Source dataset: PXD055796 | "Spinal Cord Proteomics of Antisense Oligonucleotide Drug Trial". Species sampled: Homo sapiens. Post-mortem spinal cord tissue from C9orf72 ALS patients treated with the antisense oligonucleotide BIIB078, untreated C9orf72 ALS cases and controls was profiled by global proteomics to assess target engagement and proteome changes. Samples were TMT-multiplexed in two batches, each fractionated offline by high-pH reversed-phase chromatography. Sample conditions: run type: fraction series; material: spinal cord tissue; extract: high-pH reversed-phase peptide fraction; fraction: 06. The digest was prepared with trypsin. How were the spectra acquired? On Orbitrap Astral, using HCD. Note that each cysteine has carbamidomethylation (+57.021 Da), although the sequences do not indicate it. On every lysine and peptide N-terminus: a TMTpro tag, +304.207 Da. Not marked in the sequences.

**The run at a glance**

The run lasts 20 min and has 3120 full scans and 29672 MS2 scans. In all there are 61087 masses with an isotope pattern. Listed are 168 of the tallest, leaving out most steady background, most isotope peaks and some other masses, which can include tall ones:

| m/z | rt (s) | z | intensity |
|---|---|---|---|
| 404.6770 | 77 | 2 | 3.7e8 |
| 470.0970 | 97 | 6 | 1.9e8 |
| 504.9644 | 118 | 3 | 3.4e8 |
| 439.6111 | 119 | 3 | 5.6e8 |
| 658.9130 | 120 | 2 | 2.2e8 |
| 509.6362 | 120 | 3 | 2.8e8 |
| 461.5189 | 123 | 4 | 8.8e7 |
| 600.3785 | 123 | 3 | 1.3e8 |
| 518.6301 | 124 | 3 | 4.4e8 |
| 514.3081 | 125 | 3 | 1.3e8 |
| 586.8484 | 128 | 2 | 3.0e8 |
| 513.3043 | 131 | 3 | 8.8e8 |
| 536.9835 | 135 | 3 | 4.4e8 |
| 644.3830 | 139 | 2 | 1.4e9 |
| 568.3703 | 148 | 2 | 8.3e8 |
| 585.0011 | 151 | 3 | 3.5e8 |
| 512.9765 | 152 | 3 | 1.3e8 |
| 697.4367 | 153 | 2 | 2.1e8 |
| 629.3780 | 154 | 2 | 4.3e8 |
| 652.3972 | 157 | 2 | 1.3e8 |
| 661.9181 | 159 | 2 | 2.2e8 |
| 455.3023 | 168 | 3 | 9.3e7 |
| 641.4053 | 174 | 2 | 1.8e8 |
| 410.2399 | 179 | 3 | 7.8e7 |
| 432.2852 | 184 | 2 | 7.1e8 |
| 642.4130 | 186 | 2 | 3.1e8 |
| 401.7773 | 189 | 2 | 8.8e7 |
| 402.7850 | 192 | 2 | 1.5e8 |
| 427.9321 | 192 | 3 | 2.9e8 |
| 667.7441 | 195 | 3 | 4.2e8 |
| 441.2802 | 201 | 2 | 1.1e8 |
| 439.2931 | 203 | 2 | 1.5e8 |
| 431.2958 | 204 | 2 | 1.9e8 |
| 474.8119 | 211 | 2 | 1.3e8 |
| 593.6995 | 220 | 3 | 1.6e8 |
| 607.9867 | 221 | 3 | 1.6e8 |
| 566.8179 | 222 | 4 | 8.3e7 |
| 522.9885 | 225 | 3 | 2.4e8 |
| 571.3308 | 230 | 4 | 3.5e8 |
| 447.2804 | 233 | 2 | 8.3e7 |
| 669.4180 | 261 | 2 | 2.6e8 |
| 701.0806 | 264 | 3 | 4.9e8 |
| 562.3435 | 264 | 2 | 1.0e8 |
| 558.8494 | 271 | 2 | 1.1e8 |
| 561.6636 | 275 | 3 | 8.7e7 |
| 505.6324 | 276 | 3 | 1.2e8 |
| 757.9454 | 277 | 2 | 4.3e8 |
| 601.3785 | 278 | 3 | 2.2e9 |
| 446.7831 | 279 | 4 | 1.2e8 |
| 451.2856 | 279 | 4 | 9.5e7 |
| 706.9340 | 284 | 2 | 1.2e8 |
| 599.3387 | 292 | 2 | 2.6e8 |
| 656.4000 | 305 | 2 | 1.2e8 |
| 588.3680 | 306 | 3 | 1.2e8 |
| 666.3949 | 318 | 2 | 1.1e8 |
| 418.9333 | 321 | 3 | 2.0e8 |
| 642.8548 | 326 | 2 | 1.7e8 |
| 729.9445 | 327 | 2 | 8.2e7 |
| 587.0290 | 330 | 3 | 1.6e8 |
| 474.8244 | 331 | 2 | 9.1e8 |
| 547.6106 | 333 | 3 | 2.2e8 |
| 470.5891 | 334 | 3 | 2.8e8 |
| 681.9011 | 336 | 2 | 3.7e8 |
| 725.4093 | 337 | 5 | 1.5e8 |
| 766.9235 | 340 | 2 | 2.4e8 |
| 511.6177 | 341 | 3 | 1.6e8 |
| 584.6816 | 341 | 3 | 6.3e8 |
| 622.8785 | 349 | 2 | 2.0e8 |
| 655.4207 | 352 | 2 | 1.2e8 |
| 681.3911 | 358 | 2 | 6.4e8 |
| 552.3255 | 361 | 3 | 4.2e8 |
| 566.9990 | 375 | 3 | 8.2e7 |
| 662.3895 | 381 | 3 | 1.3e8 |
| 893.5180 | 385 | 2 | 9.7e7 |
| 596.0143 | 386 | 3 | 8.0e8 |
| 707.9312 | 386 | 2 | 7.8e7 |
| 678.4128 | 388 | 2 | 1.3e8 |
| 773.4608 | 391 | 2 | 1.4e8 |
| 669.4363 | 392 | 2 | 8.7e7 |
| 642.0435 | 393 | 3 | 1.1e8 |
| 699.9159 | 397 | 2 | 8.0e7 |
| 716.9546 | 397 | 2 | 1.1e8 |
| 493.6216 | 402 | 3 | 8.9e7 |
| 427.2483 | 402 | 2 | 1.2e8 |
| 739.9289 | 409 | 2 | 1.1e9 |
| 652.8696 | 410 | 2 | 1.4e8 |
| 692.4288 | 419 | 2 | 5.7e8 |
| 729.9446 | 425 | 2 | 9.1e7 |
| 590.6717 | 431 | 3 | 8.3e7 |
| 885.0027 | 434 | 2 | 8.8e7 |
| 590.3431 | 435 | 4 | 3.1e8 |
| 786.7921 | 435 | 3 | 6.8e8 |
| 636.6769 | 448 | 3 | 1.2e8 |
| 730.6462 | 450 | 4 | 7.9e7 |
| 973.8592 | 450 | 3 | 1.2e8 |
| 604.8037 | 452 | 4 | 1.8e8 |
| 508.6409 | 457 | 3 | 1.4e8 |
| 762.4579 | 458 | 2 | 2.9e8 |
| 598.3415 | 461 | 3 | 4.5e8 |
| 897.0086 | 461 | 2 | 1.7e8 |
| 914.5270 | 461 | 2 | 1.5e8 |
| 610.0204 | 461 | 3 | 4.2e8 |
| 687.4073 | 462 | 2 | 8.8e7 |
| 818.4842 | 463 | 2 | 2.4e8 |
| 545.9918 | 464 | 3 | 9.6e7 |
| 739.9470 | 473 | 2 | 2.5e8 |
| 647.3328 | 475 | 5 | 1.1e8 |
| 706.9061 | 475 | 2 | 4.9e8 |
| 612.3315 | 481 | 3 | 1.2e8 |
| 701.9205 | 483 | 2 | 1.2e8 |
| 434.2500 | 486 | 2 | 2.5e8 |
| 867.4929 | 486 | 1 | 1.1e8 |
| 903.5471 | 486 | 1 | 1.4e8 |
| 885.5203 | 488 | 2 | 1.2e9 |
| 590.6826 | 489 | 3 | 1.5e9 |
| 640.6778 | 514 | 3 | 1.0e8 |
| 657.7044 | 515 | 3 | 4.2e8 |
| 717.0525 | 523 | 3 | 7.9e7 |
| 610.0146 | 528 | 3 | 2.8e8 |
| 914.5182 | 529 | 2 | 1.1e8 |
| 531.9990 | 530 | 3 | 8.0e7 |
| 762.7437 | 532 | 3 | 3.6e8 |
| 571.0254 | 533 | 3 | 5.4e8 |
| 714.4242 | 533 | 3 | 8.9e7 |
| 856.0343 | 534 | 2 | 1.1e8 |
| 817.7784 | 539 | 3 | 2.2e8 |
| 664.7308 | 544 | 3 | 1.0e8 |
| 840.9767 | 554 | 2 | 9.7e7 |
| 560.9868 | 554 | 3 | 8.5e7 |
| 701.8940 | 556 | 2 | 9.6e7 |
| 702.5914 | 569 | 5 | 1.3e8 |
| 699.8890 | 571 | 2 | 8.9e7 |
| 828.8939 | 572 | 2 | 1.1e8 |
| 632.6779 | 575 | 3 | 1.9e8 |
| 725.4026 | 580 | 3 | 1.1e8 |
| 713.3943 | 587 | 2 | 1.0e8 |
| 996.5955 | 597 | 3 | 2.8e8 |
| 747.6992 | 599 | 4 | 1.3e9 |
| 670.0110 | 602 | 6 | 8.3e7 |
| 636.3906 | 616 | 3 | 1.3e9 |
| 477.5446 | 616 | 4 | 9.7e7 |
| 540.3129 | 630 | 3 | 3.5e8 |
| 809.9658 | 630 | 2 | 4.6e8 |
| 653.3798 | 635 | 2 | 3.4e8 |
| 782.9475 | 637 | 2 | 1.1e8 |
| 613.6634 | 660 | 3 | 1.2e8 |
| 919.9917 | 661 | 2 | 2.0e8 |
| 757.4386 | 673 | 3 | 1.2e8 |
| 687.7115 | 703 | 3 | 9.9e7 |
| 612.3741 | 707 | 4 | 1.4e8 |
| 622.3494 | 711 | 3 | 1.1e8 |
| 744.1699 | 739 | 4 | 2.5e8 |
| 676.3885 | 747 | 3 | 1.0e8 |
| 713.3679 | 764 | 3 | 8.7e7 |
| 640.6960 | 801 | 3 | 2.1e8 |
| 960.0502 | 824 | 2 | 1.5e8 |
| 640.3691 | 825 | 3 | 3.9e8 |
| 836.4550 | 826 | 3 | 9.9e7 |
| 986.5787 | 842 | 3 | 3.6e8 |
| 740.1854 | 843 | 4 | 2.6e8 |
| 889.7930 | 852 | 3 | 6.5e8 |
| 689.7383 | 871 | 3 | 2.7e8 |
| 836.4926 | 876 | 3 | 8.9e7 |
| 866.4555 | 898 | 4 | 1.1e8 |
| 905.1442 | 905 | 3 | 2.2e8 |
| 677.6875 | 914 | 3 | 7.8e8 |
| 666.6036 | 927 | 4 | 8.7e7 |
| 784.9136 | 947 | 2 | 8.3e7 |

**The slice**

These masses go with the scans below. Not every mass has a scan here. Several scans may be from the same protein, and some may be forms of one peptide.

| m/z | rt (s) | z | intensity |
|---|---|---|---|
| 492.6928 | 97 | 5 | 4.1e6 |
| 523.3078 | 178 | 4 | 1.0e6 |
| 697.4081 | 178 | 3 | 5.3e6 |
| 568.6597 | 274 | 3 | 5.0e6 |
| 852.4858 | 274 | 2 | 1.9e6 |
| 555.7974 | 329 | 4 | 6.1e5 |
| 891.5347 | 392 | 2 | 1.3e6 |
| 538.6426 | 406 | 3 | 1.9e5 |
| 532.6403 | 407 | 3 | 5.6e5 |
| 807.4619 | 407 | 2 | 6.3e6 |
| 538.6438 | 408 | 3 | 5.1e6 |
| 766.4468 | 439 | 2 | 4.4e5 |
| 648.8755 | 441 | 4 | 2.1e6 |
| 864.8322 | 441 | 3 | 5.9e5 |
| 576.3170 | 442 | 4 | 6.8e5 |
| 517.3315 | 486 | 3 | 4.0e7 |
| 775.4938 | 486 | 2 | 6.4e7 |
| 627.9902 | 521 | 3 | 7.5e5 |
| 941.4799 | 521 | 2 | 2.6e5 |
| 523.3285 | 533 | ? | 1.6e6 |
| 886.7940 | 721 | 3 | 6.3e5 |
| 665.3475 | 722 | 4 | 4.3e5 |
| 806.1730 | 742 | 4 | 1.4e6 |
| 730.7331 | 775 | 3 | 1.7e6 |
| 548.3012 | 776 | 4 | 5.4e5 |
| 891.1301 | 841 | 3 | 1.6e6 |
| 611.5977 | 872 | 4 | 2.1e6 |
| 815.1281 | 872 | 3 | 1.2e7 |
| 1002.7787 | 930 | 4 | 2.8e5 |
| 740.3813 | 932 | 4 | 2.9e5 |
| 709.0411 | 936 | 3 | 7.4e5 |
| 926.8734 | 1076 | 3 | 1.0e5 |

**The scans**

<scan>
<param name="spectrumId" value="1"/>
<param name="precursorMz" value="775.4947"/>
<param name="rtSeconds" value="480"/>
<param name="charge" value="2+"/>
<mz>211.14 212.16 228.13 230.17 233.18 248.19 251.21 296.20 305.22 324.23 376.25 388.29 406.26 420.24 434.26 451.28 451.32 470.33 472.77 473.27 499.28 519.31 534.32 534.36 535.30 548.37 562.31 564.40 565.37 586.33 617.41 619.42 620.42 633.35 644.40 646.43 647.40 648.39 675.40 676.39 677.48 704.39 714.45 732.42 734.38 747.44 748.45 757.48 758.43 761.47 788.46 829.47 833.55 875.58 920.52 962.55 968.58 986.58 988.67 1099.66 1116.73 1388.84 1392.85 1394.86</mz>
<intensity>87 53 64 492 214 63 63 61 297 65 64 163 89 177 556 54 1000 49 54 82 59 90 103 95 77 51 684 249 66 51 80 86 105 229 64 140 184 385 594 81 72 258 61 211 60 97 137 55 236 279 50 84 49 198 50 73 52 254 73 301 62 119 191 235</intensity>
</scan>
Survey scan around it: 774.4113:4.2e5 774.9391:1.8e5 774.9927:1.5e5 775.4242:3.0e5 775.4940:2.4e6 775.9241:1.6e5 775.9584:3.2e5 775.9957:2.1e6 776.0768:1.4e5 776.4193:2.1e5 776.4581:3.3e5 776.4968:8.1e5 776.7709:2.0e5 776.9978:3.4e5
Assigned peaks:
| m/z | ion |
|---|---|
| 451.32 | y1 +K |
| 564.40 | y2 +I |
| 677.48 | y3 +L |
| 875.58 | y5 +TP |
| 988.67 | y6 +L |
| 1116.73 | y7 +Q |
| 434.26 | b1 +E |
| 562.31 | b2 +Q |
| 675.40 | b3 +L |
| 986.58 | b6 +TPL |
| 1099.66 | b7 +I |
| 758.43 | b4-18 |
| 968.58 | b6-18 |
| 406.26 | a1 |
| 534.32 | a2 |
| 647.40 | a3 |
| 211.14 | internal PL |
| 324.23 | internal PLI |
| 305.22 | whole tag |
What it could be:
1. EQLTPLIK (99%)
Source protein: Apolipoprotein A-II (APOA2, P02652)

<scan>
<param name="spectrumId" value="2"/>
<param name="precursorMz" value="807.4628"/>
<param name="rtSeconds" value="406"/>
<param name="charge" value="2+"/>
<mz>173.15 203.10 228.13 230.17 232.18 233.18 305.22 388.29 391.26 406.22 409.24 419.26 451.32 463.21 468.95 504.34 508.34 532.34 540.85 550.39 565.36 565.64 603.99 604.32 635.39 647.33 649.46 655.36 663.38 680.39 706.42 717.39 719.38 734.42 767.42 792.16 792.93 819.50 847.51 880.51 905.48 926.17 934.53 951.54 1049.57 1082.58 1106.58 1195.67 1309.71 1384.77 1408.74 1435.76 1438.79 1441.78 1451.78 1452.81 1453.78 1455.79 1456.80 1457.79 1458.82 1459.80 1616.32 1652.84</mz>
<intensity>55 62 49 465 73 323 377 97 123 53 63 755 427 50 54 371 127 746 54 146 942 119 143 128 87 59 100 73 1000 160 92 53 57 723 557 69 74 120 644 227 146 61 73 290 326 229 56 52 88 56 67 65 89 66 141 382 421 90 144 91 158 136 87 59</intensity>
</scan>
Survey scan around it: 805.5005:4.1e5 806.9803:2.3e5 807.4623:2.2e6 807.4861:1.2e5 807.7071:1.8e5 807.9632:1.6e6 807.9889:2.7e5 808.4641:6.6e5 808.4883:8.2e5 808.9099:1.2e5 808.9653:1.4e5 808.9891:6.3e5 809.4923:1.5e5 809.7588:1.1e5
Assigned peaks:
| m/z | ion |
|---|---|
| 451.32 | y1 +K |
| 508.34 | y2 +G |
| 565.36 | y3 +G |
| 680.39 | y4 +D |
| 767.42 | y5 +S |
| 880.51 | y6 +L |
| 951.54 | y7 +A |
| 1082.58 | y8 +M |
| 1195.67 | y9 +I |
| 419.26 | b1 +N |
| 532.34 | b2 +I |
| 663.38 | b3 +M |
| 734.42 | b4 +A |
| 847.51 | b5 +L |
| 934.53 | b6 +S |
| 1049.57 | b7 +D |
| 1106.58 | b8 +G |
| 717.39 | b4-17 |
| 391.26 | a1 |
| 504.34 | a2 |
| 635.39 | a3 |
| 706.42 | a4 |
| 819.50 | a5 |
| 305.22 | whole tag |
What it could be:
1. NIMALSDGGK (99%)
Source protein: Calbindin (CALB1, P05937)

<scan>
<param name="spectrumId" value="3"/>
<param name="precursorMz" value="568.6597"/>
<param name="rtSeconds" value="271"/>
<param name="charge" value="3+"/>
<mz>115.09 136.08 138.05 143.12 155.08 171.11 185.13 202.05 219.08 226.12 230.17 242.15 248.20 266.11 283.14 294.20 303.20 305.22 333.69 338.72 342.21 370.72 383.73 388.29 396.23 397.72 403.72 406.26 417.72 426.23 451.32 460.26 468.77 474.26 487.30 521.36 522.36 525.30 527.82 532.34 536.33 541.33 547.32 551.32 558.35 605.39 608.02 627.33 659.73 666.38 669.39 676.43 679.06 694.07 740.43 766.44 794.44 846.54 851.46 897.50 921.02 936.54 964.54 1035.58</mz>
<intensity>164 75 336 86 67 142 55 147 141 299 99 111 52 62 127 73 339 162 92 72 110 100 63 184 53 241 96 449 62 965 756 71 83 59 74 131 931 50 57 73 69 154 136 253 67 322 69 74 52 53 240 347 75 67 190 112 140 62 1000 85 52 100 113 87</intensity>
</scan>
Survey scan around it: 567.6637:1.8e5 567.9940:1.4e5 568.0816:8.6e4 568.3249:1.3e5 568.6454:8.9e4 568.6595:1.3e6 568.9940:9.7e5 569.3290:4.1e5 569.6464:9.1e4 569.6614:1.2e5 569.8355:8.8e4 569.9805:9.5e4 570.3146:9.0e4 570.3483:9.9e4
Assigned peaks:
| m/z | ion |
|---|---|
| 451.32 | y1 +K |
| 522.36 | y2 +A |
| 669.39 | y3 +M[+15.9949] |
| 740.43 | y4 +A |
| 370.72 | y4^2 |
| 406.26 | b1 +T |
| 666.38 | b3 +YP |
| 794.44 | b4 +Q |
| 851.46 | b5 +G |
| 964.54 | b6 +L |
| 1035.58 | b7 +A |
| 605.39 | y3-64 |
| 676.43 | y4-64 |
| 338.72 | y4-64^2 |
| 551.32 | b2-18 |
| 541.33 | a2 |
| 766.44 | a4 |
| 936.54 | a6 |
| 547.32 | precursor-64^3 |
| 143.12 | internal GL-28 |
| 171.11 | internal GL |
| 185.13 | internal LA |
| 219.08 | internal AM[+15.9949] |
| 226.12 | internal PQ |
| 242.15 | internal GLA |
| 283.14 | internal PQG |
| 396.23 | internal PQGL |
| 136.08 | immonium Y |
| 305.22 | whole tag |
What it could be:
1. TYPQGLAM[+15.9949]AK (99%)
Source protein: Ras-related C3 botulinum toxin substrate 1 (RAC1, P63000)

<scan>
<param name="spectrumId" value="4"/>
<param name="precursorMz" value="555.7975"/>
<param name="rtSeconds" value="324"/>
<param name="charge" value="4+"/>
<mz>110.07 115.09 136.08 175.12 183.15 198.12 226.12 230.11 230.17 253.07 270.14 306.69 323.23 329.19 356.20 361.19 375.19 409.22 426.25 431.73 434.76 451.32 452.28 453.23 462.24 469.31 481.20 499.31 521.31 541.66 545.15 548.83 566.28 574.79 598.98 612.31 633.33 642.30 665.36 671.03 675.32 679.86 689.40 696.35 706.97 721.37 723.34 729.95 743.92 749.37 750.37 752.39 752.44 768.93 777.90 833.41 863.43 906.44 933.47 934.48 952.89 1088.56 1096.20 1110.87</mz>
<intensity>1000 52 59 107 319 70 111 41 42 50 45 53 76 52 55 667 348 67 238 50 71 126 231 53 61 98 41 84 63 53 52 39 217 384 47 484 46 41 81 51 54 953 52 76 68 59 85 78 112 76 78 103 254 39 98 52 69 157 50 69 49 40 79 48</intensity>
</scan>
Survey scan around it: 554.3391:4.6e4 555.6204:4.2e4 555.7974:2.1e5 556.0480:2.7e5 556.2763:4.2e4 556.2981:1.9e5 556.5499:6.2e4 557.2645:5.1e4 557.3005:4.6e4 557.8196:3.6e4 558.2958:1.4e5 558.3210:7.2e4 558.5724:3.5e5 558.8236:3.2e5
Assigned peaks:
| m/z | ion |
|---|---|
| 175.12 | y1 +R |
| 329.19 | y3 +PG |
| 426.25 | y4 +P |
| 356.20 | y6^2 +RE |
| 462.24 | y8^2 +PD |
| 574.79 | y10^2 +PQ |
| 679.86 | y12^2 +PI |
| 452.28 | b1 +F |
| 612.31 | b2 +C |
| 749.37 | b3 +H |
| 375.19 | b3^2 |
| 431.73 | b4^2 +L |
| 598.98 | b12^3 |
| 409.22 | y4-17 |
| 906.44 | y8-17 |
| 453.23 | y8-18^2 |
| 566.28 | y10-17^2 |
| 721.37 | a3 |
| 198.12 | internal PQ-28 |
| 226.12 | internal PQ |
| 723.34 | internal PQPDRE |
| 110.07 | immonium H |
What it could be:
1. FCHLPIPQPDREPPGR (99%)
Source protein: Latent-transforming growth factor beta-binding protein 2 (LTBP2, Q14767)

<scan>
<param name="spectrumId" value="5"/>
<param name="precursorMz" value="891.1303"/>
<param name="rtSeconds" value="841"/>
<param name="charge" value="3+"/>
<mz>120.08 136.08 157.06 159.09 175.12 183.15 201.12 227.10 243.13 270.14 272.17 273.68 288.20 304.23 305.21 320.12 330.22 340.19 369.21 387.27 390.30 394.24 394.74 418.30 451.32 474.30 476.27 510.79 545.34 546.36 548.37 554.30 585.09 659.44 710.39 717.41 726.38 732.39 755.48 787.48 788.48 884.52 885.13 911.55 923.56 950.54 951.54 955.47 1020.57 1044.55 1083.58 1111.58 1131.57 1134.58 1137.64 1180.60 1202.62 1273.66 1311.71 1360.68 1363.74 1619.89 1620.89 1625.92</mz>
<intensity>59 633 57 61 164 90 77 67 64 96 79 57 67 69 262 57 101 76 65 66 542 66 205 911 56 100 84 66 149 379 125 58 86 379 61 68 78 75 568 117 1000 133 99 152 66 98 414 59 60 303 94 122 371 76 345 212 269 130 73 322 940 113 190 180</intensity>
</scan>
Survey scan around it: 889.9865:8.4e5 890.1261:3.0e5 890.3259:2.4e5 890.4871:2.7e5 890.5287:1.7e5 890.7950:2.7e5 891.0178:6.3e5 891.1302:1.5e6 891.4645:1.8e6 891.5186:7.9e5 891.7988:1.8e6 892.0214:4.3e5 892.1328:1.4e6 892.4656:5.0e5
Assigned peaks:
| m/z | ion |
|---|---|
| 175.12 | y1 +R |
| 288.20 | y2 +L |
| 387.27 | y3 +V |
| 474.30 | y4 +S |
| 545.34 | y5 +A |
| 755.48 | y7 +PL |
| 884.52 | y8 +E |
| 1044.55 | y9 +C |
| 1131.57 | y10 +S |
| 1202.62 | y11 +A |
| 1273.66 | y12 +A |
| 1360.68 | y13 +S |
| 418.30 | b1 +L |
| 546.36 | b2 +Q |
| 659.44 | b3 +L |
| 788.48 | b4 +E |
| 951.54 | b5 +Y |
| 1111.58 | b6 +C |
| 1180.60 | b7-18 |
| 390.30 | a1 |
| 1083.58 | a6 |
| 885.13 | precursor-18^3 |
| 201.12 | internal SL |
| 227.10 | internal EP |
| 243.13 | internal LE |
| 340.19 | internal EPL |
| 369.21 | internal PLAS |
| 136.08 | immonium Y |
| 305.21 | whole tag |
What it could be:
1. LQLEYCSLSAASCEPLASVLR (99%)
Source protein: Ribonuclease inhibitor (RNH1, P13489)

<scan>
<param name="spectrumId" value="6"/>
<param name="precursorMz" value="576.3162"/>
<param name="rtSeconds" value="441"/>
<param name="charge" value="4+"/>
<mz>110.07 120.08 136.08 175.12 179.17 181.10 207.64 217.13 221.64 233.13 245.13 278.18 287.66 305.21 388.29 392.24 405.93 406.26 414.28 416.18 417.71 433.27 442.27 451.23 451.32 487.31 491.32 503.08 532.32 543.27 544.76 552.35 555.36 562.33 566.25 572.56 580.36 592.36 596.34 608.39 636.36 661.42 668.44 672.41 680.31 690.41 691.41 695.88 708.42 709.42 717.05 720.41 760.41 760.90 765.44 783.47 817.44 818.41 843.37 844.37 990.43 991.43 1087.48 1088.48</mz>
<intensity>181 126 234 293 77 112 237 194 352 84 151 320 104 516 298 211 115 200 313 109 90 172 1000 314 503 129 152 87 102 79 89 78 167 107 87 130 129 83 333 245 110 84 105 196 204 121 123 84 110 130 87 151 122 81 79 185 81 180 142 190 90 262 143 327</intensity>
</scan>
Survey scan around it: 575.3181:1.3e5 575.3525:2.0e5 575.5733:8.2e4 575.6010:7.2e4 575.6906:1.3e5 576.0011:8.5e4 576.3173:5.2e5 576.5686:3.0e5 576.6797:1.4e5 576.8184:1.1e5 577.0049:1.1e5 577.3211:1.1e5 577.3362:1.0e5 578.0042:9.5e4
Assigned peaks:
| m/z | ion |
|---|---|
| 175.12 | y1 +R |
| 451.23 | y3 +FE |
| 566.25 | y4 +D |
| 843.37 | y6 +YN |
| 990.43 | y7 +F |
| 1087.48 | y8 +P |
| 442.27 | b1 +H |
| 221.64 | b1^2 |
| 555.36 | b2 +L |
| 278.18 | b2^2 |
| 668.44 | b3 +L |
| 783.47 | b4 +D |
| 392.24 | b4^2 |
| 608.39 | b5^2 +K |
| 405.93 | b5^3 |
| 487.31 | b7^3 +PF |
| 414.28 | a1 |
| 217.13 | internal PF-28 |
| 245.13 | internal PF |
| 661.42 | internal LDK |
| 110.07 | immonium H |
| 120.08 | immonium F |
| 136.08 | immonium Y |
| 305.21 | whole tag |
What it could be:
1. HLLDKPFYNDFER (99%)
Source protein: Polyunsaturated fatty acid 5-lipoxygenase (ALOX5, P09917)

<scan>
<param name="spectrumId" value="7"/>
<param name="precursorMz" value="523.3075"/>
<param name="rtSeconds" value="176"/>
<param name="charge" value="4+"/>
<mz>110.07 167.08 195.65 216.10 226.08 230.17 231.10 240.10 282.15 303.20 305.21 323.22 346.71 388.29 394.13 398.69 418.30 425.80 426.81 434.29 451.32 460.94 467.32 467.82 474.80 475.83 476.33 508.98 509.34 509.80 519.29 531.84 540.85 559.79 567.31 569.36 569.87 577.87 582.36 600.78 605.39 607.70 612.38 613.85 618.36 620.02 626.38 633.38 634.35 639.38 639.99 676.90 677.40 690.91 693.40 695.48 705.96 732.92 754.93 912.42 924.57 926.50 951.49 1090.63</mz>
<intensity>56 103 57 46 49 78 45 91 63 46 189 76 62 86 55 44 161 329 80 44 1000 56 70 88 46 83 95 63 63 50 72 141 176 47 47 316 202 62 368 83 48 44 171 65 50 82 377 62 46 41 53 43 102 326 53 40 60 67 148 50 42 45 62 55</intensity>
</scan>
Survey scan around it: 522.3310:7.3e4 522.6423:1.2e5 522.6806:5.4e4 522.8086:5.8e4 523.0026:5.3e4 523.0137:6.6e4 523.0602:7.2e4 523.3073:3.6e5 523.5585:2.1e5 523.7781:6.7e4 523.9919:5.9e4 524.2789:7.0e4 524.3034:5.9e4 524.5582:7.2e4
Assigned peaks:
| m/z | ion |
|---|---|
| 451.32 | y1 +K |
| 582.36 | y2 +M |
| 418.30 | b1 +L |
| 425.80 | b2^2 +K |
| 476.33 | b3^2 +T |
| 540.85 | b4^2 +E |
| 569.36 | b5^2 +G |
| 626.38 | b6^2 +N |
| 690.91 | b7^2 +E |
| 754.93 | b8^2 +Q |
| 434.29 | y1-17 |
| 693.40 | y3-17 |
| 467.32 | b3-18^2 |
| 467.82 | b3-17^2 |
| 531.84 | b4-18^2 |
| 231.10 | internal TE |
| 305.21 | whole tag |
What it could be:
1. LKTEGNEQMK (99%)
Source protein: Small glutamine-rich tetratricopeptide repeat-containing protein alpha (SGTA, O43765)

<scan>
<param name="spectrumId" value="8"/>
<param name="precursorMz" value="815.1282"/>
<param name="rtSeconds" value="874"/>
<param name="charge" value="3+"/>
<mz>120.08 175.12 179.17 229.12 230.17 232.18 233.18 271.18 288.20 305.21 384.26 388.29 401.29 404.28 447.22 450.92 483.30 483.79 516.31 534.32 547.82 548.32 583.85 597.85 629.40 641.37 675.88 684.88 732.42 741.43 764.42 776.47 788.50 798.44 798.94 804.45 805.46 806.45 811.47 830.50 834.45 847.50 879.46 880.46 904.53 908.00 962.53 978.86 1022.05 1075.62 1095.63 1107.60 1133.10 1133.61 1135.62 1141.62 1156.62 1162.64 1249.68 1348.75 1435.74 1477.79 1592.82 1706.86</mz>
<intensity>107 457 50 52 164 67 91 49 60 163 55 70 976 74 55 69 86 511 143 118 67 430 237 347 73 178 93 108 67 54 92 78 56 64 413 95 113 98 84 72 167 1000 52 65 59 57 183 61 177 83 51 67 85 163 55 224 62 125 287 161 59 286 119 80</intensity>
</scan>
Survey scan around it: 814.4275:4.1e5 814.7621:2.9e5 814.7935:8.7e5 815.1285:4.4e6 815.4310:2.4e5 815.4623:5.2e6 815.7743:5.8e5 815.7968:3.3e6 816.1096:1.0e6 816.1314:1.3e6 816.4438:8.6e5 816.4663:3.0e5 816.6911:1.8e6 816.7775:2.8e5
Assigned peaks:
| m/z | ion |
|---|---|
| 175.12 | y1 +R |
| 288.20 | y2 +I |
| 401.29 | y3 +L |
| 516.31 | y4 +D |
| 629.40 | y5 +L |
| 776.47 | y6 +F |
| 847.50 | y7 +A |
| 962.53 | y8 +D |
| 1075.62 | y9 +L |
| 1162.64 | y10 +S |
| 1249.68 | y11 +S |
| 1348.75 | y12 +V |
| 1477.79 | y13 +E |
| 1592.82 | y14 +D |
| 1706.86 | y15 +N |
| 483.79 | b3^2 +KND |
| 1095.63 | b4 +E |
| 548.32 | b4^2 |
| 597.85 | b5^2 +V |
| 641.37 | b6^2 +S |
| 684.88 | b7^2 +S |
| 741.43 | b8^2 +L |
| 798.94 | b9^2 +D |
| 834.45 | b10^2 +A |
| 908.00 | b11^2 +F |
| 1022.05 | b13^2 +LD |
| 271.18 | y2-17 |
| 384.26 | y3-17 |
| 675.88 | b7-18^2 |
| 732.42 | b8-18^2 |
| 229.12 | internal EV |
| 447.22 | internal LDAF |
| 120.08 | immonium F |
| 305.21 | whole tag |
What it could be:
1. KNDEVSSLDAFLDLIR (99%)
Source protein: Excitatory amino acid transporter 2 (SLC1A2, P43004)

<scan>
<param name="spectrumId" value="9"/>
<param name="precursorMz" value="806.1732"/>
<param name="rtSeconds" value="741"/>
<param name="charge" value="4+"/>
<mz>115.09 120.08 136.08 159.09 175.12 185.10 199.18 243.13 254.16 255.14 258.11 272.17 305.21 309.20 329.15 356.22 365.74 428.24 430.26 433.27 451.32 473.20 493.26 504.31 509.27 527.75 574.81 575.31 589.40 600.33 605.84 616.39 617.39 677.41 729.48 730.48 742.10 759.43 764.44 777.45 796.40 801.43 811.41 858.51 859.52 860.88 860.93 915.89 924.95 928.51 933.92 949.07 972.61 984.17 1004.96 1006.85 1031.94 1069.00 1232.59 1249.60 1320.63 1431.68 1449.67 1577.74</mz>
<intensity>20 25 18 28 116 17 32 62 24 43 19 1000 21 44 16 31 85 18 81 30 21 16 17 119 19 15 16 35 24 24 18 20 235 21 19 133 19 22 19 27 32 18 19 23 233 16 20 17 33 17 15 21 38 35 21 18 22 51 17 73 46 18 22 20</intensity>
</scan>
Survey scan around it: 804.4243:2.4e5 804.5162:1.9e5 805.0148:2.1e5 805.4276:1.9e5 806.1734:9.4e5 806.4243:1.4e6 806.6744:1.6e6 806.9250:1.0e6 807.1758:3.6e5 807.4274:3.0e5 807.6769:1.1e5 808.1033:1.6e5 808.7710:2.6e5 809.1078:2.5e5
Assigned peaks:
| m/z | ion |
|---|---|
| 175.12 | y1 +R |
| 272.17 | y2 +P |
| 796.40 | y14^2 |
| 860.93 | y15^2 +E |
| 924.95 | y16^2 +Q |
| 1004.96 | y17^2 +C |
| 1069.00 | y19^2 +GA |
| 433.27 | b1 +Q |
| 504.31 | b2 +A |
| 617.39 | b3 +L |
| 730.48 | b4 +L |
| 859.52 | b5 +E |
| 972.61 | b6 +L |
| 984.17 | b24^3 |
| 254.16 | y2-18 |
| 255.14 | y2-17 |
| 1249.60 | y11-18 |
| 589.40 | a3 |
| 243.13 | internal LE |
| 258.11 | internal QE |
| 329.15 | internal QEA |
| 356.22 | internal LLE |
| 120.08 | immonium F |
| 305.21 | whole tag |
What it could be:
1. QALLELLGACQEAPRPHLGEFEADPR (99%)
Source protein: UMP-CMP kinase 2, mitochondrial (CMPK2, Q5EBM0)

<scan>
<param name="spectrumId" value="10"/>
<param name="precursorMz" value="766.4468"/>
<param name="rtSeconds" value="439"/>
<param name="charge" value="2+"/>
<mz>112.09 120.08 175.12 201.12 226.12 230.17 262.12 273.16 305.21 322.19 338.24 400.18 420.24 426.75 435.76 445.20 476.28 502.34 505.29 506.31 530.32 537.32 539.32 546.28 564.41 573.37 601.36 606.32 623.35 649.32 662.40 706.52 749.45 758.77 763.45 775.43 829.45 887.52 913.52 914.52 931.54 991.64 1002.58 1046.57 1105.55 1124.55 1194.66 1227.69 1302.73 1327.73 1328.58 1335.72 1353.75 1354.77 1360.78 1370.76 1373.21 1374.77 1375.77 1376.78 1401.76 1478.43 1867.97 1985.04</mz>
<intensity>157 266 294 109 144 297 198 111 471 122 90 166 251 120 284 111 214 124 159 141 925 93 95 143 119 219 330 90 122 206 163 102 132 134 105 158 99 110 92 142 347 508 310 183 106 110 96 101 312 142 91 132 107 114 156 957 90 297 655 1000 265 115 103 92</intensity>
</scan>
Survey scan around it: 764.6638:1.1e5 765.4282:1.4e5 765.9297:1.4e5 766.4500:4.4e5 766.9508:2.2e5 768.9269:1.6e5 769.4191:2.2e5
Assigned peaks: -
What it could be: unidentified

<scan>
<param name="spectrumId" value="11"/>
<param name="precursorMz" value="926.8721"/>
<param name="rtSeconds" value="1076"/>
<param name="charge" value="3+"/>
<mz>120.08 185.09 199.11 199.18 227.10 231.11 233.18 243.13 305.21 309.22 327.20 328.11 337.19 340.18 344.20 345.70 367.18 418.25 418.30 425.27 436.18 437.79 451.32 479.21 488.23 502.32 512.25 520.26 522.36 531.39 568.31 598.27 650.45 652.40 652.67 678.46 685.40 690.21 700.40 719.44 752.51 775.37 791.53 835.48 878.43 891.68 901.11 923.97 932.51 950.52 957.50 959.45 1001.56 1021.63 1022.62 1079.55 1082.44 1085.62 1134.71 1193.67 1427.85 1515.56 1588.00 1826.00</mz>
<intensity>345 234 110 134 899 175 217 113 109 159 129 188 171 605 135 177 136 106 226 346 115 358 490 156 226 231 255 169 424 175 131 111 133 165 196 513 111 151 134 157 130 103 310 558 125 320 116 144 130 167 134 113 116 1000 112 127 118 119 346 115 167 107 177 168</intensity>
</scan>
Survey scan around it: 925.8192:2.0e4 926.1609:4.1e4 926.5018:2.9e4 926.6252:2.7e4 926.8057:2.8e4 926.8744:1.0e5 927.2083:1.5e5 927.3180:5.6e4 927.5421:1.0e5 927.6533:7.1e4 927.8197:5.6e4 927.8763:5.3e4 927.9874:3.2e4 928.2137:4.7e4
Assigned peaks:
| m/z | ion |
|---|---|
| 451.32 | y1 +K |
| 522.36 | y2 +A |
| 835.48 | y5 +PSE |
| 418.25 | y5^2 |
| 950.52 | y6 +D |
| 1079.55 | y7 +E |
| 418.30 | b1 +L |
| 531.39 | b2 +L |
| 678.46 | b3 +F |
| 791.53 | b4 +I |
| 1021.63 | b6 +TE |
| 1134.71 | b7 +I |
| 932.51 | y6-18 |
| 650.45 | a3 |
| 340.18 | internal EIP |
| 120.08 | immonium F |
| 305.21 | whole tag |
What it could be:
1. LLFITEIPELILEDPSEAK (99%)
Source protein: Nonsense-mediated mRNA decay factor SMG7 (SMG7, Q92540)

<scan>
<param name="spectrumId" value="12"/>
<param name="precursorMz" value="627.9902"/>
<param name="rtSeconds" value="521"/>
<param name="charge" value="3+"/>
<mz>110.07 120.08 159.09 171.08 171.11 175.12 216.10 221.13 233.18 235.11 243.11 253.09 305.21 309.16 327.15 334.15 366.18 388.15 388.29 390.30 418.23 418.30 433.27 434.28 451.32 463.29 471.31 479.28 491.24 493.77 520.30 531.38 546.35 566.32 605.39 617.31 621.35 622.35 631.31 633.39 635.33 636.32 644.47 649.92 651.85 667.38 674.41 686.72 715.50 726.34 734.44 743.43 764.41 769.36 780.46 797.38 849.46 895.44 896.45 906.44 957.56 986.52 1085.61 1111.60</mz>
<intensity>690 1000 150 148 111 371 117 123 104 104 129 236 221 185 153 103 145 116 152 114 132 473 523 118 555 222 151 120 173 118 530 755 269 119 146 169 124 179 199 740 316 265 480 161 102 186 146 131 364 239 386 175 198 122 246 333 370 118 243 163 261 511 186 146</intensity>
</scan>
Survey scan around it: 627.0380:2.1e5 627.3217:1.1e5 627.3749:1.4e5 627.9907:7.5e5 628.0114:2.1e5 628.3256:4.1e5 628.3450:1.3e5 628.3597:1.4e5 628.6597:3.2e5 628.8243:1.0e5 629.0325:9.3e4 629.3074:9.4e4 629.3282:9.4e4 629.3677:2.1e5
Assigned peaks:
| m/z | ion |
|---|---|
| 175.12 | y1 +R |
| 621.35 | y4 +IFW |
| 734.44 | y5 +L |
| 849.46 | y6 +D |
| 986.52 | y7 +H |
| 493.77 | y7^2 |
| 479.28 | b2 +SS |
| 726.34 | b4 +SC |
| 797.38 | b5 +A |
| 896.45 | b6 +V |
| 631.31 | b9^2 +HDL |
| 491.24 | y3-17 |
| 366.18 | internal HDL |
| 110.07 | immonium H |
| 120.08 | immonium F |
| 159.09 | immonium W |
| 305.21 | whole tag |
What it could be:
1. SSSCAVHDLIFWR (99%)
Source protein: Isoform 3 of Reticulon-3 (RTN3, O95197-3) (or a close relative)

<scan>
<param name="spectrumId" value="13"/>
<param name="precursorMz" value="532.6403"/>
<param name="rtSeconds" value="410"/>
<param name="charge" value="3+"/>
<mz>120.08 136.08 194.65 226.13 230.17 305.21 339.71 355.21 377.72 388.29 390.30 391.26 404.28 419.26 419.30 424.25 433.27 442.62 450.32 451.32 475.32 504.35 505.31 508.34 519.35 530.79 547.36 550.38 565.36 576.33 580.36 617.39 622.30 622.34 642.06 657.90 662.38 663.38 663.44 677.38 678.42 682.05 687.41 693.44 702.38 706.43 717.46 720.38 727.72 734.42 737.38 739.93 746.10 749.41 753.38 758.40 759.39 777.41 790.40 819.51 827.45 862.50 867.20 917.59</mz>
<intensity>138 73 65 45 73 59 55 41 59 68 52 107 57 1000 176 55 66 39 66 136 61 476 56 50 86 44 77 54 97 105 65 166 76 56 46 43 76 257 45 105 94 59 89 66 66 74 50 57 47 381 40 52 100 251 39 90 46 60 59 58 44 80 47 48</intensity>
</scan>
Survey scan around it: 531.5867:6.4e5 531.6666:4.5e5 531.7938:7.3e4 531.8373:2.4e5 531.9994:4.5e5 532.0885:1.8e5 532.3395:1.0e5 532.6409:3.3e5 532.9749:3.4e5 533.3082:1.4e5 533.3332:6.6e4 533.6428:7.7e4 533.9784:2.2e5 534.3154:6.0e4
Compared with scan 2, this peptide measures about 18.01 Da lighter. Shared peaks include scan 2's b1, b3, b4, y1, y2 and y3. Shifted by that mass: scan 2's y4 to 662.38, y5 to 749.41, y6 to 862.50.
Assigned peaks:
| m/z | ion |
|---|---|
| 451.32 | y1 +K |
| 508.34 | y2 +G |
| 565.36 | y3 +G |
| 662.38 | y4 +D[-18.0106] |
| 749.41 | y5 +S |
| 862.50 | y6 +L |
| 419.26 | b1 +N |
| 663.38 | b3 +IM |
| 734.42 | b4 +A |
| 391.26 | a1 |
| 504.35 | a2 |
| 706.43 | a4 |
| 305.21 | whole tag |
What it could be:
1. NIMALSD[-18.0106]GGK (70%)
2. NIMALS[-18.0106]DGGK (20%)
Same sequence; the site is what is uncertain.
Source protein: Calbindin (CALB1, P05937)

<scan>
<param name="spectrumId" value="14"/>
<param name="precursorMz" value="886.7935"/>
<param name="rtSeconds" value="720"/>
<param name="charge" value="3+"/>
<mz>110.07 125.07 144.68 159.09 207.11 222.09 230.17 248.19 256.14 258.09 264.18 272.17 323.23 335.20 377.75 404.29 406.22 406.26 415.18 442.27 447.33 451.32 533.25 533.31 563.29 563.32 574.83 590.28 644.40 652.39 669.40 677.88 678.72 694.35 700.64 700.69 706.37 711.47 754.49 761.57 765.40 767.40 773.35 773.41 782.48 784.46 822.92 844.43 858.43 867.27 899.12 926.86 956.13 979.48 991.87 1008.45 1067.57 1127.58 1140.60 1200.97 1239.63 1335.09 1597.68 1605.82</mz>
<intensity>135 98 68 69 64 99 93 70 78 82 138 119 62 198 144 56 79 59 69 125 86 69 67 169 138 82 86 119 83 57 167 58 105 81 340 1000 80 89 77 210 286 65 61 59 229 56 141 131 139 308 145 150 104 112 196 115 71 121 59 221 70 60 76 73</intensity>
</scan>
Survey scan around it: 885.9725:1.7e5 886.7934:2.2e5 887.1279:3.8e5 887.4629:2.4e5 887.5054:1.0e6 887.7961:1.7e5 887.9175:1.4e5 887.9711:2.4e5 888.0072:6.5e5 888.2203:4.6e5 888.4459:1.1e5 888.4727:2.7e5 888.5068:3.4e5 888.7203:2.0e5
Assigned peaks:
| m/z | ion |
|---|---|
| 533.25 | y4 |
| 844.43 | y7 +PTL |
| 442.27 | b1 +H |
| 669.40 | b4 +LGG |
| 335.20 | b4^2 |
| 782.48 | b5 +I |
| 533.31 | b7^2 +PW |
| 765.40 | b11^2 |
| 822.92 | b12^2 +D |
| 858.43 | b13^2 +A |
| 415.18 | y3-17 |
| 574.83 | b8-18^2 |
| 110.07 | immonium H |
| 159.09 | immonium W |
What it could be:
1. HLGGIPWTYAEDAVPTLTPCR (90%)
Source protein: Cytochrome b-c1 complex subunit 1, mitochondrial (UQCRC1, P31930)

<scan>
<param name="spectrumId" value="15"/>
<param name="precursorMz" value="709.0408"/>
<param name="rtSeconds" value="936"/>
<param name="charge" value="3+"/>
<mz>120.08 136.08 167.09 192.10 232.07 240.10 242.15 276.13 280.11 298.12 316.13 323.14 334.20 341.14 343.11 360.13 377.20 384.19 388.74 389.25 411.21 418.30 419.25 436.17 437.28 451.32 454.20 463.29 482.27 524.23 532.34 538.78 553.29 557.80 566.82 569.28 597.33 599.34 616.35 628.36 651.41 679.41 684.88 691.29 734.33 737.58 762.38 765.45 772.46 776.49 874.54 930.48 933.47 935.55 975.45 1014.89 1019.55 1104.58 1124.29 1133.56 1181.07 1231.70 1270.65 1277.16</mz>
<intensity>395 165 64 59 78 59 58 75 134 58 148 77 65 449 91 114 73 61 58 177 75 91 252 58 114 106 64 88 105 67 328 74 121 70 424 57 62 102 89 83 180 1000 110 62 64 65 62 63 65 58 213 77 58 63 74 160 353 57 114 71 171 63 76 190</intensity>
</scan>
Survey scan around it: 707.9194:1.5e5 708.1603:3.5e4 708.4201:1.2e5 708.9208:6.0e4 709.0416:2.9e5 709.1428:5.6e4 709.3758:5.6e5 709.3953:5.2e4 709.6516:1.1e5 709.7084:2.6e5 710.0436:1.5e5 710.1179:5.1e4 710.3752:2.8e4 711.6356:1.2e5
Assigned peaks:
| m/z | ion |
|---|---|
| 419.25 | b1 +N |
| 532.34 | b2 +L |
| 679.41 | b3 +F |
| 1019.55 | b6 +PEN |
| 1231.70 | b8 +LV |
| 242.15 | y2-18 |
| 651.41 | a3 |
| 341.14 | internal PEN |
| 360.13 | internal QAC |
| 436.17 | internal CFQ |
| 553.29 | internal PENLV |
| 120.08 | immonium F |
What it could be:
1. NLFPENLVQACFQQI (70%)
Source protein: Excitatory amino acid transporter 2 (SLC1A2, P43004), if the peptide is right

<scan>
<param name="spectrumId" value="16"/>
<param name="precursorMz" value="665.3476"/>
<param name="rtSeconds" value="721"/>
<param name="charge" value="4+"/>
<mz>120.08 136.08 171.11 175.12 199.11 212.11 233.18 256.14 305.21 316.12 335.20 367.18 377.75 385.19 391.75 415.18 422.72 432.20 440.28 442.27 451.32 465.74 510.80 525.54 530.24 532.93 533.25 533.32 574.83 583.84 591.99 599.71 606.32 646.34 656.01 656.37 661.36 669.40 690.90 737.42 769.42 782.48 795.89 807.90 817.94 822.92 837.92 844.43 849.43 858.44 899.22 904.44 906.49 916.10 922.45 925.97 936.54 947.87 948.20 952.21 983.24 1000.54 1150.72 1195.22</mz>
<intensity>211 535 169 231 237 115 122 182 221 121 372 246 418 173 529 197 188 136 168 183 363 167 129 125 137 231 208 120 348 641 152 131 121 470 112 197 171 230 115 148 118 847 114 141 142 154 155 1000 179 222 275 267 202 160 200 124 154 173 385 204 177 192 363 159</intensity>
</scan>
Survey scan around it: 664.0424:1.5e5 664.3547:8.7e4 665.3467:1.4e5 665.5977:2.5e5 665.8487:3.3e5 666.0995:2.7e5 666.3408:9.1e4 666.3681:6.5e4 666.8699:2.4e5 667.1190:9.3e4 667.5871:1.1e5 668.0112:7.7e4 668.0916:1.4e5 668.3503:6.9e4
The same neutral mass as scan 14, in a different charge state and at about the same time. The peaks in common include that scan's b4, b4^2, b5, b7^2, b12^2, b13^2, y4 and y7.
Assigned peaks:
| m/z | ion |
|---|---|
| 175.12 | y1 +R |
| 432.20 | y3 +PC |
| 533.25 | y4 +T |
| 646.34 | y5 +L |
| 844.43 | y7 +PT |
| 422.72 | y7^2 |
| 442.27 | b1 +H |
| 669.40 | b4 +LGG |
| 335.20 | b4^2 |
| 782.48 | b5 +I |
| 391.75 | b5^2 |
| 440.28 | b6^2 +P |
| 533.32 | b7^2 +W |
| 583.84 | b8^2 +T |
| 822.92 | b12^2 |
| 858.44 | b13^2 +A |
| 415.18 | y3-17 |
| 574.83 | b8-18^2 |
| 656.37 | b9-18^2 |
| 849.43 | b13-18^2 |
| 171.11 | internal LG |
| 199.11 | internal PT |
| 316.12 | internal AED |
| 367.18 | internal PWT-18 |
| 385.19 | internal PWT |
| 136.08 | immonium Y |
| 305.21 | whole tag |
What it could be:
1. HLGGIPWTYAEDAVPTLTPCR (99%)
Source protein: Cytochrome b-c1 complex subunit 1, mitochondrial (UQCRC1, P31930)

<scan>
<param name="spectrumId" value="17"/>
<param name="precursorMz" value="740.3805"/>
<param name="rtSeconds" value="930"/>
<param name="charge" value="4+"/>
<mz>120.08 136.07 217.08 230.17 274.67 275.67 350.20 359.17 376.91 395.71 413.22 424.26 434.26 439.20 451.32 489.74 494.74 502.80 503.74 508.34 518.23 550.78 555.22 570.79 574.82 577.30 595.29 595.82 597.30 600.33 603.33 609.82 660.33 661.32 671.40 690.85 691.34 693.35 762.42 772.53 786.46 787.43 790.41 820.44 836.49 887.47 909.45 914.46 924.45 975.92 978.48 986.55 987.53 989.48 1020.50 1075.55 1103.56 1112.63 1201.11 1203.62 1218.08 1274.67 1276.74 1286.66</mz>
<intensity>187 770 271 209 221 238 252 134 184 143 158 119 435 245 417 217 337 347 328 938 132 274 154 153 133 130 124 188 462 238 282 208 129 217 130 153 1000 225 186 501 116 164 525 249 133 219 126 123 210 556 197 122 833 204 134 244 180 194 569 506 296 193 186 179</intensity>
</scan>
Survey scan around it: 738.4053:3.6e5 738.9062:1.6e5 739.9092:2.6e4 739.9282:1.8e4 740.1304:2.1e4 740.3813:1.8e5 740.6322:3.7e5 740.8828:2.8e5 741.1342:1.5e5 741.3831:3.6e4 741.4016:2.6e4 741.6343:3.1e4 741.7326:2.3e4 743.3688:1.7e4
Assigned peaks:
| m/z | ion |
|---|---|
| 451.32 | y1 +K |
| 508.34 | y2 +G |
| 671.40 | y3 +Y |
| 887.47 | y5 +TD |
| 986.55 | y6 +V |
| 434.26 | b1 +E |
| 691.34 | b3 +PC |
| 790.41 | b4 +V |
| 439.20 | internal QYF |
| 120.08 | immonium F |
| 136.07 | immonium Y |
What it could be:
1. EPCVESLVSQYFQTVTDYGK (90%)
Source protein: Apolipoprotein A-II (APOA2, P02652)

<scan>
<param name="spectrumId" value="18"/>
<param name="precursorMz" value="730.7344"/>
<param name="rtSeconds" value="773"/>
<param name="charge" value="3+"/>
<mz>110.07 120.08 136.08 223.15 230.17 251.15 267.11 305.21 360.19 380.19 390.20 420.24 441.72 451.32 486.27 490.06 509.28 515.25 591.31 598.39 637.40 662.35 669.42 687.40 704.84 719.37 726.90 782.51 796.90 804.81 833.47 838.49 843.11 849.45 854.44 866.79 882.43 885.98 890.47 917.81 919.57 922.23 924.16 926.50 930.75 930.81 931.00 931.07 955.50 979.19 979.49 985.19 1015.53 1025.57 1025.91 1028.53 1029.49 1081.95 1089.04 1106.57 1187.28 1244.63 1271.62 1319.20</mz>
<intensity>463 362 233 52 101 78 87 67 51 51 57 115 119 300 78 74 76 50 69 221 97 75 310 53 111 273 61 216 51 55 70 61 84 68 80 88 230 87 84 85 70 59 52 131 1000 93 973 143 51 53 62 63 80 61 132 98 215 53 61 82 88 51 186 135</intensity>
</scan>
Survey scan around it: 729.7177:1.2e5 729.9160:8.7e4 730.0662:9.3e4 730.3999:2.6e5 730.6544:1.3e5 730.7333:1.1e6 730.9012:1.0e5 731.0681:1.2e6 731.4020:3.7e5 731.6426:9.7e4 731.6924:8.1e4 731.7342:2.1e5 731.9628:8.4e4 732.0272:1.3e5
Assigned peaks:
| m/z | ion |
|---|---|
| 451.32 | y1 +K |
| 598.39 | y2 +F |
| 669.42 | y3 +A |
| 782.51 | y4 +L |
| 919.57 | y5 +H |
| 885.98 | y13^2 |
| 420.24 | b1 +N[+0.9840] |
| 591.31 | b3 +NG |
| 662.35 | b4 +A |
| 719.37 | b5 +G |
| 882.43 | b6 +Y |
| 1029.49 | b7 +F |
| 1271.62 | b9 +LE |
| 704.84 | b10^2 +H |
| 796.90 | b12^2 +LA |
| 854.44 | a6 |
| 223.15 | internal HL-28 |
| 251.15 | internal HL |
| 267.11 | internal EH |
| 380.19 | internal LEH |
| 390.20 | internal FLE |
| 110.07 | immonium H |
| 120.08 | immonium F |
| 136.08 | immonium Y |
| 305.21 | whole tag |
What it could be:
1. N[+0.9840]NGAGYFLEHLAFK (95%)
Source protein: Cytochrome b-c1 complex subunit 1, mitochondrial (UQCRC1, P31930)

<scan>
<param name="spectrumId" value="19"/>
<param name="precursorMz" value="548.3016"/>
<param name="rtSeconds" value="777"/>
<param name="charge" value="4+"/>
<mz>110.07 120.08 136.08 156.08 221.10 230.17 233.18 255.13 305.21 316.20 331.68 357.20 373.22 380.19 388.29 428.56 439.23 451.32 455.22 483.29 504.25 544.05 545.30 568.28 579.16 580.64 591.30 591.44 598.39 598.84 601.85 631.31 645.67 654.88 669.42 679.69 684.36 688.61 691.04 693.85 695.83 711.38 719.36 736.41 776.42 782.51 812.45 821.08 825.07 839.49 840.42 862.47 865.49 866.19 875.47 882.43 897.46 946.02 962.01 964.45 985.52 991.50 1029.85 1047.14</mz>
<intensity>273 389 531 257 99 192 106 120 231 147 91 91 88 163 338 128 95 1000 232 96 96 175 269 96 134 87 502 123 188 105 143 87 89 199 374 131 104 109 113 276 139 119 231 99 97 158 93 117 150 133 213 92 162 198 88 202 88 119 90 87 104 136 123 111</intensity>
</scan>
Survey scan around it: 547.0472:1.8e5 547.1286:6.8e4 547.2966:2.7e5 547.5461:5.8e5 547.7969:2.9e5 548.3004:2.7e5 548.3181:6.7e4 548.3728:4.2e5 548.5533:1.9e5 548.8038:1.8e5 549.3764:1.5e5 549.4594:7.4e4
Same neutral mass as scan 18, in a different charge state and at about the same time. A modification may sit on another residue here, which would move the fragments between the two sites. Shared peaks include scan 18's b3, b5, b6, y1, y2, y3 and y4.
Assigned peaks:
| m/z | ion |
|---|---|
| 451.32 | y1 +K |
| 598.39 | y2 +F |
| 669.42 | y3 +A |
| 782.51 | y4 +L |
| 654.88 | y8^2 |
| 736.41 | y9^2 +Y |
| 591.30 | b3 +NN[+0.9840]G |
| 719.36 | b5 +AG |
| 882.43 | b6 +Y |
| 544.05 | precursor-17^4 |
| 380.19 | internal LEH |
| 110.07 | immonium H |
| 120.08 | immonium F |
| 136.08 | immonium Y |
| 305.21 | whole tag |
What it could be:
1. NN[+0.9840]GAGYFLEHLAFK (80%)
2. N[+0.9840]NGAGYFLEHLAFK (20%)
Same sequence; the site is what is uncertain.
Source protein: Cytochrome b-c1 complex subunit 1, mitochondrial (UQCRC1, P31930)

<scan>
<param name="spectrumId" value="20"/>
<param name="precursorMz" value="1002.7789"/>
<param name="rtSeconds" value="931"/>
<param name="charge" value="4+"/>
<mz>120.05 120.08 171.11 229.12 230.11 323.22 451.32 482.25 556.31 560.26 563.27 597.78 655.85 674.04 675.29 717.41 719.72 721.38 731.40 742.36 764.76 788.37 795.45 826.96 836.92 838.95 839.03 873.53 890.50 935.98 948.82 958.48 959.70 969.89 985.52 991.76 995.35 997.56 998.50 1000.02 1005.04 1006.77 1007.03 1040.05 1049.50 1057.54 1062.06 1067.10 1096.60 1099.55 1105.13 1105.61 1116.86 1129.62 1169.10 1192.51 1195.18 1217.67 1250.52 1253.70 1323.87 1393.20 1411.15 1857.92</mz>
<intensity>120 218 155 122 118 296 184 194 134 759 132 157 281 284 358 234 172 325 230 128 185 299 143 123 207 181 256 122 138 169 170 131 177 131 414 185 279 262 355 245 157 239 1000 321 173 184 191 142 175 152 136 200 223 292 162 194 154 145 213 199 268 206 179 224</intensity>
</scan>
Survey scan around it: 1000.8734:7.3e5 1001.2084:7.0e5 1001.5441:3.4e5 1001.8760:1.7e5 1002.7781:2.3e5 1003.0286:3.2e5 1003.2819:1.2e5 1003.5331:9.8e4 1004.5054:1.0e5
Assigned peaks:
| m/z | ion |
|---|---|
| 560.26 | y4 |
| 675.29 | y5 +D |
| 788.37 | y6 +L |
| 958.48 | y8 +GL |
| 826.96 | b12^2 |
What it could be:
1. TLPTLQELHLSDNLLGDAGLQLLCEGLLDPQCR with an M+1 precursor (40%)
Source protein: Ribonuclease inhibitor (RNH1, P13489), if the peptide is right

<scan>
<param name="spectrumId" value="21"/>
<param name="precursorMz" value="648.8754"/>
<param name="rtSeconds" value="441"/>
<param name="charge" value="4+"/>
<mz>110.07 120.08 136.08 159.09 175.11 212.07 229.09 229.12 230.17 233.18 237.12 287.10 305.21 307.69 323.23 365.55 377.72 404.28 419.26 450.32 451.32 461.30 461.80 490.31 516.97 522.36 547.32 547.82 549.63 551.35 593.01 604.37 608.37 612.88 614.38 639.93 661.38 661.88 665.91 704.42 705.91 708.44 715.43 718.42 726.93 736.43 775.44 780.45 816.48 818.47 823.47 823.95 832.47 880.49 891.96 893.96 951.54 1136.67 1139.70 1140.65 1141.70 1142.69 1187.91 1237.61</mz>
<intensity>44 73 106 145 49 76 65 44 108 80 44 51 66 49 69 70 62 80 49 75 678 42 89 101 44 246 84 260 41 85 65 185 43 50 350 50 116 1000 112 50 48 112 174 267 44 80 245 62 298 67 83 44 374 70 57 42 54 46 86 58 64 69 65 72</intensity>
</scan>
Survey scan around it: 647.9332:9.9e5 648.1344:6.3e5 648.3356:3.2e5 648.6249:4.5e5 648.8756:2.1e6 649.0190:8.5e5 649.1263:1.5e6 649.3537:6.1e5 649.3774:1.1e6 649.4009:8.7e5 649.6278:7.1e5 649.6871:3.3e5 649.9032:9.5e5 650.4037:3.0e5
Assigned peaks:
| m/z | ion |
|---|---|
| 451.32 | y1 +K |
| 614.38 | y2 +Y |
| 307.69 | y2^2 |
| 715.43 | y3 +T |
| 816.48 | y4 +T |
| 419.26 | b1 +N |
| 490.31 | b3^2 +KQ |
| 547.82 | b4^2 +D |
| 604.37 | b5^2 +L |
| 661.88 | b6^2 +D |
| 718.42 | b7^2 +I |
| 775.44 | b8^2 +N |
| 832.47 | b9^2 +N |
| 823.47 | b9-18^2 |
| 823.95 | b9-17^2 |
| 880.49 | b10-17^2 |
| 229.09 | internal NN |
| 229.12 | internal DL |
| 136.08 | immonium Y |
| 305.21 | whole tag |
What it could be:
1. NKQDLDINNITTYK (99%)
Source protein: Calbindin (CALB1, P05937)

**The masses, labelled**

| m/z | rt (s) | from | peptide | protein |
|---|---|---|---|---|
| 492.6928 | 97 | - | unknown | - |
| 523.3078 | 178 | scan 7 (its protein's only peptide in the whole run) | LKTEGNEQMK | SGTA (rests on one peptide) |
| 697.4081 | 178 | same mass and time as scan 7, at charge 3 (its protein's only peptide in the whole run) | LKTEGNEQMK | SGTA (rests on one peptide) |
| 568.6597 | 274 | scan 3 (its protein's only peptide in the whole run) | TYPQGLAM[+15.9949]AK | RAC1 (rests on one peptide) |
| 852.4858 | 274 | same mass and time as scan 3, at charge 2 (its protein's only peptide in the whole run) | TYPQGLAM[+15.9949]AK | RAC1 (rests on one peptide) |
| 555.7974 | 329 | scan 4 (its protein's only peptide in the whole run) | FCHLPIPQPDREPPGR | LTBP2 (rests on one peptide) |
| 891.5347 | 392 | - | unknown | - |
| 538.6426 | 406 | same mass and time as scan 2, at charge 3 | NIMALSDGGK | CALB1 |
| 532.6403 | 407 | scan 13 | NIMALSD[-18.0106]GGK (site uncertain) | CALB1 |
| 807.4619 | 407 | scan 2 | NIMALSDGGK | CALB1 |
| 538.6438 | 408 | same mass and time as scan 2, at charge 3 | NIMALSDGGK | CALB1 |
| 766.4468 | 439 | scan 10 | unknown | - |
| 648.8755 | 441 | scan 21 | NKQDLDINNITTYK | CALB1 |
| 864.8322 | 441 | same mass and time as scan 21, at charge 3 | NKQDLDINNITTYK | CALB1 |
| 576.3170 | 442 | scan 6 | HLLDKPFYNDFER | ALOX5 |
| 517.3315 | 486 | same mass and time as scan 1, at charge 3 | EQLTPLIK | APOA2 |
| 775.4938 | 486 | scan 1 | EQLTPLIK | APOA2 |
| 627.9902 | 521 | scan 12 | SSSCAVHDLIFWR | RTN3 (or a close relative) |
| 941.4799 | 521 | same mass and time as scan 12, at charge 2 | SSSCAVHDLIFWR | RTN3 (or a close relative) |
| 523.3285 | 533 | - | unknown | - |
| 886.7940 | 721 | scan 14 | HLGGIPWTYAEDAVPTLTPCR | UQCRC1 |
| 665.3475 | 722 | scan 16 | HLGGIPWTYAEDAVPTLTPCR | UQCRC1 |
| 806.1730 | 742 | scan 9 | QALLELLGACQEAPRPHLGEFEADPR | CMPK2 |
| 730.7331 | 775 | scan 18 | N[+0.9840]NGAGYFLEHLAFK | UQCRC1 |
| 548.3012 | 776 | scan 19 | NN[+0.9840]GAGYFLEHLAFK (site uncertain) | UQCRC1 |
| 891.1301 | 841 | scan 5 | LQLEYCSLSAASCEPLASVLR | RNH1 |
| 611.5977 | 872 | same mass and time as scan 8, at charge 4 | KNDEVSSLDAFLDLIR | SLC1A2 |
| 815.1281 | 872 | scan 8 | KNDEVSSLDAFLDLIR | SLC1A2 |
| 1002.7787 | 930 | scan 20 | TLPTLQELHLSDNLLGDAGLQLLCEGLLDPQCR with an M+1 precursor (only a guess) | RNH1, if the peptide is right |
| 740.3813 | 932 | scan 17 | EPCVESLVSQYFQTVTDYGK | APOA2 |
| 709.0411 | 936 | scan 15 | NLFPENLVQACFQQI (uncertain) | SLC1A2, if the peptide is right |
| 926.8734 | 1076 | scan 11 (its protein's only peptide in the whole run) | LLFITEIPELILEDPSEAK | SMG7 (rests on one peptide) |

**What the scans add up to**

- Scans 1 and 17: 2 peptides of Apolipoprotein A-II (APOA2, P02652). These scans cover residues 27-46 and 70-77 of its 100 residues.
- Scans 2, 13 and 21: 2 peptides of Calbindin (CALB1, P05937). These scans cover residues 222-235 and 237-246 of its 261 residues.
- Scans 14, 16, 18 and 19: 2 peptides of Cytochrome b-c1 complex subunit 1, mitochondrial (UQCRC1, P31930). These scans cover residues 86-99 and 249-269 of its 480 residues.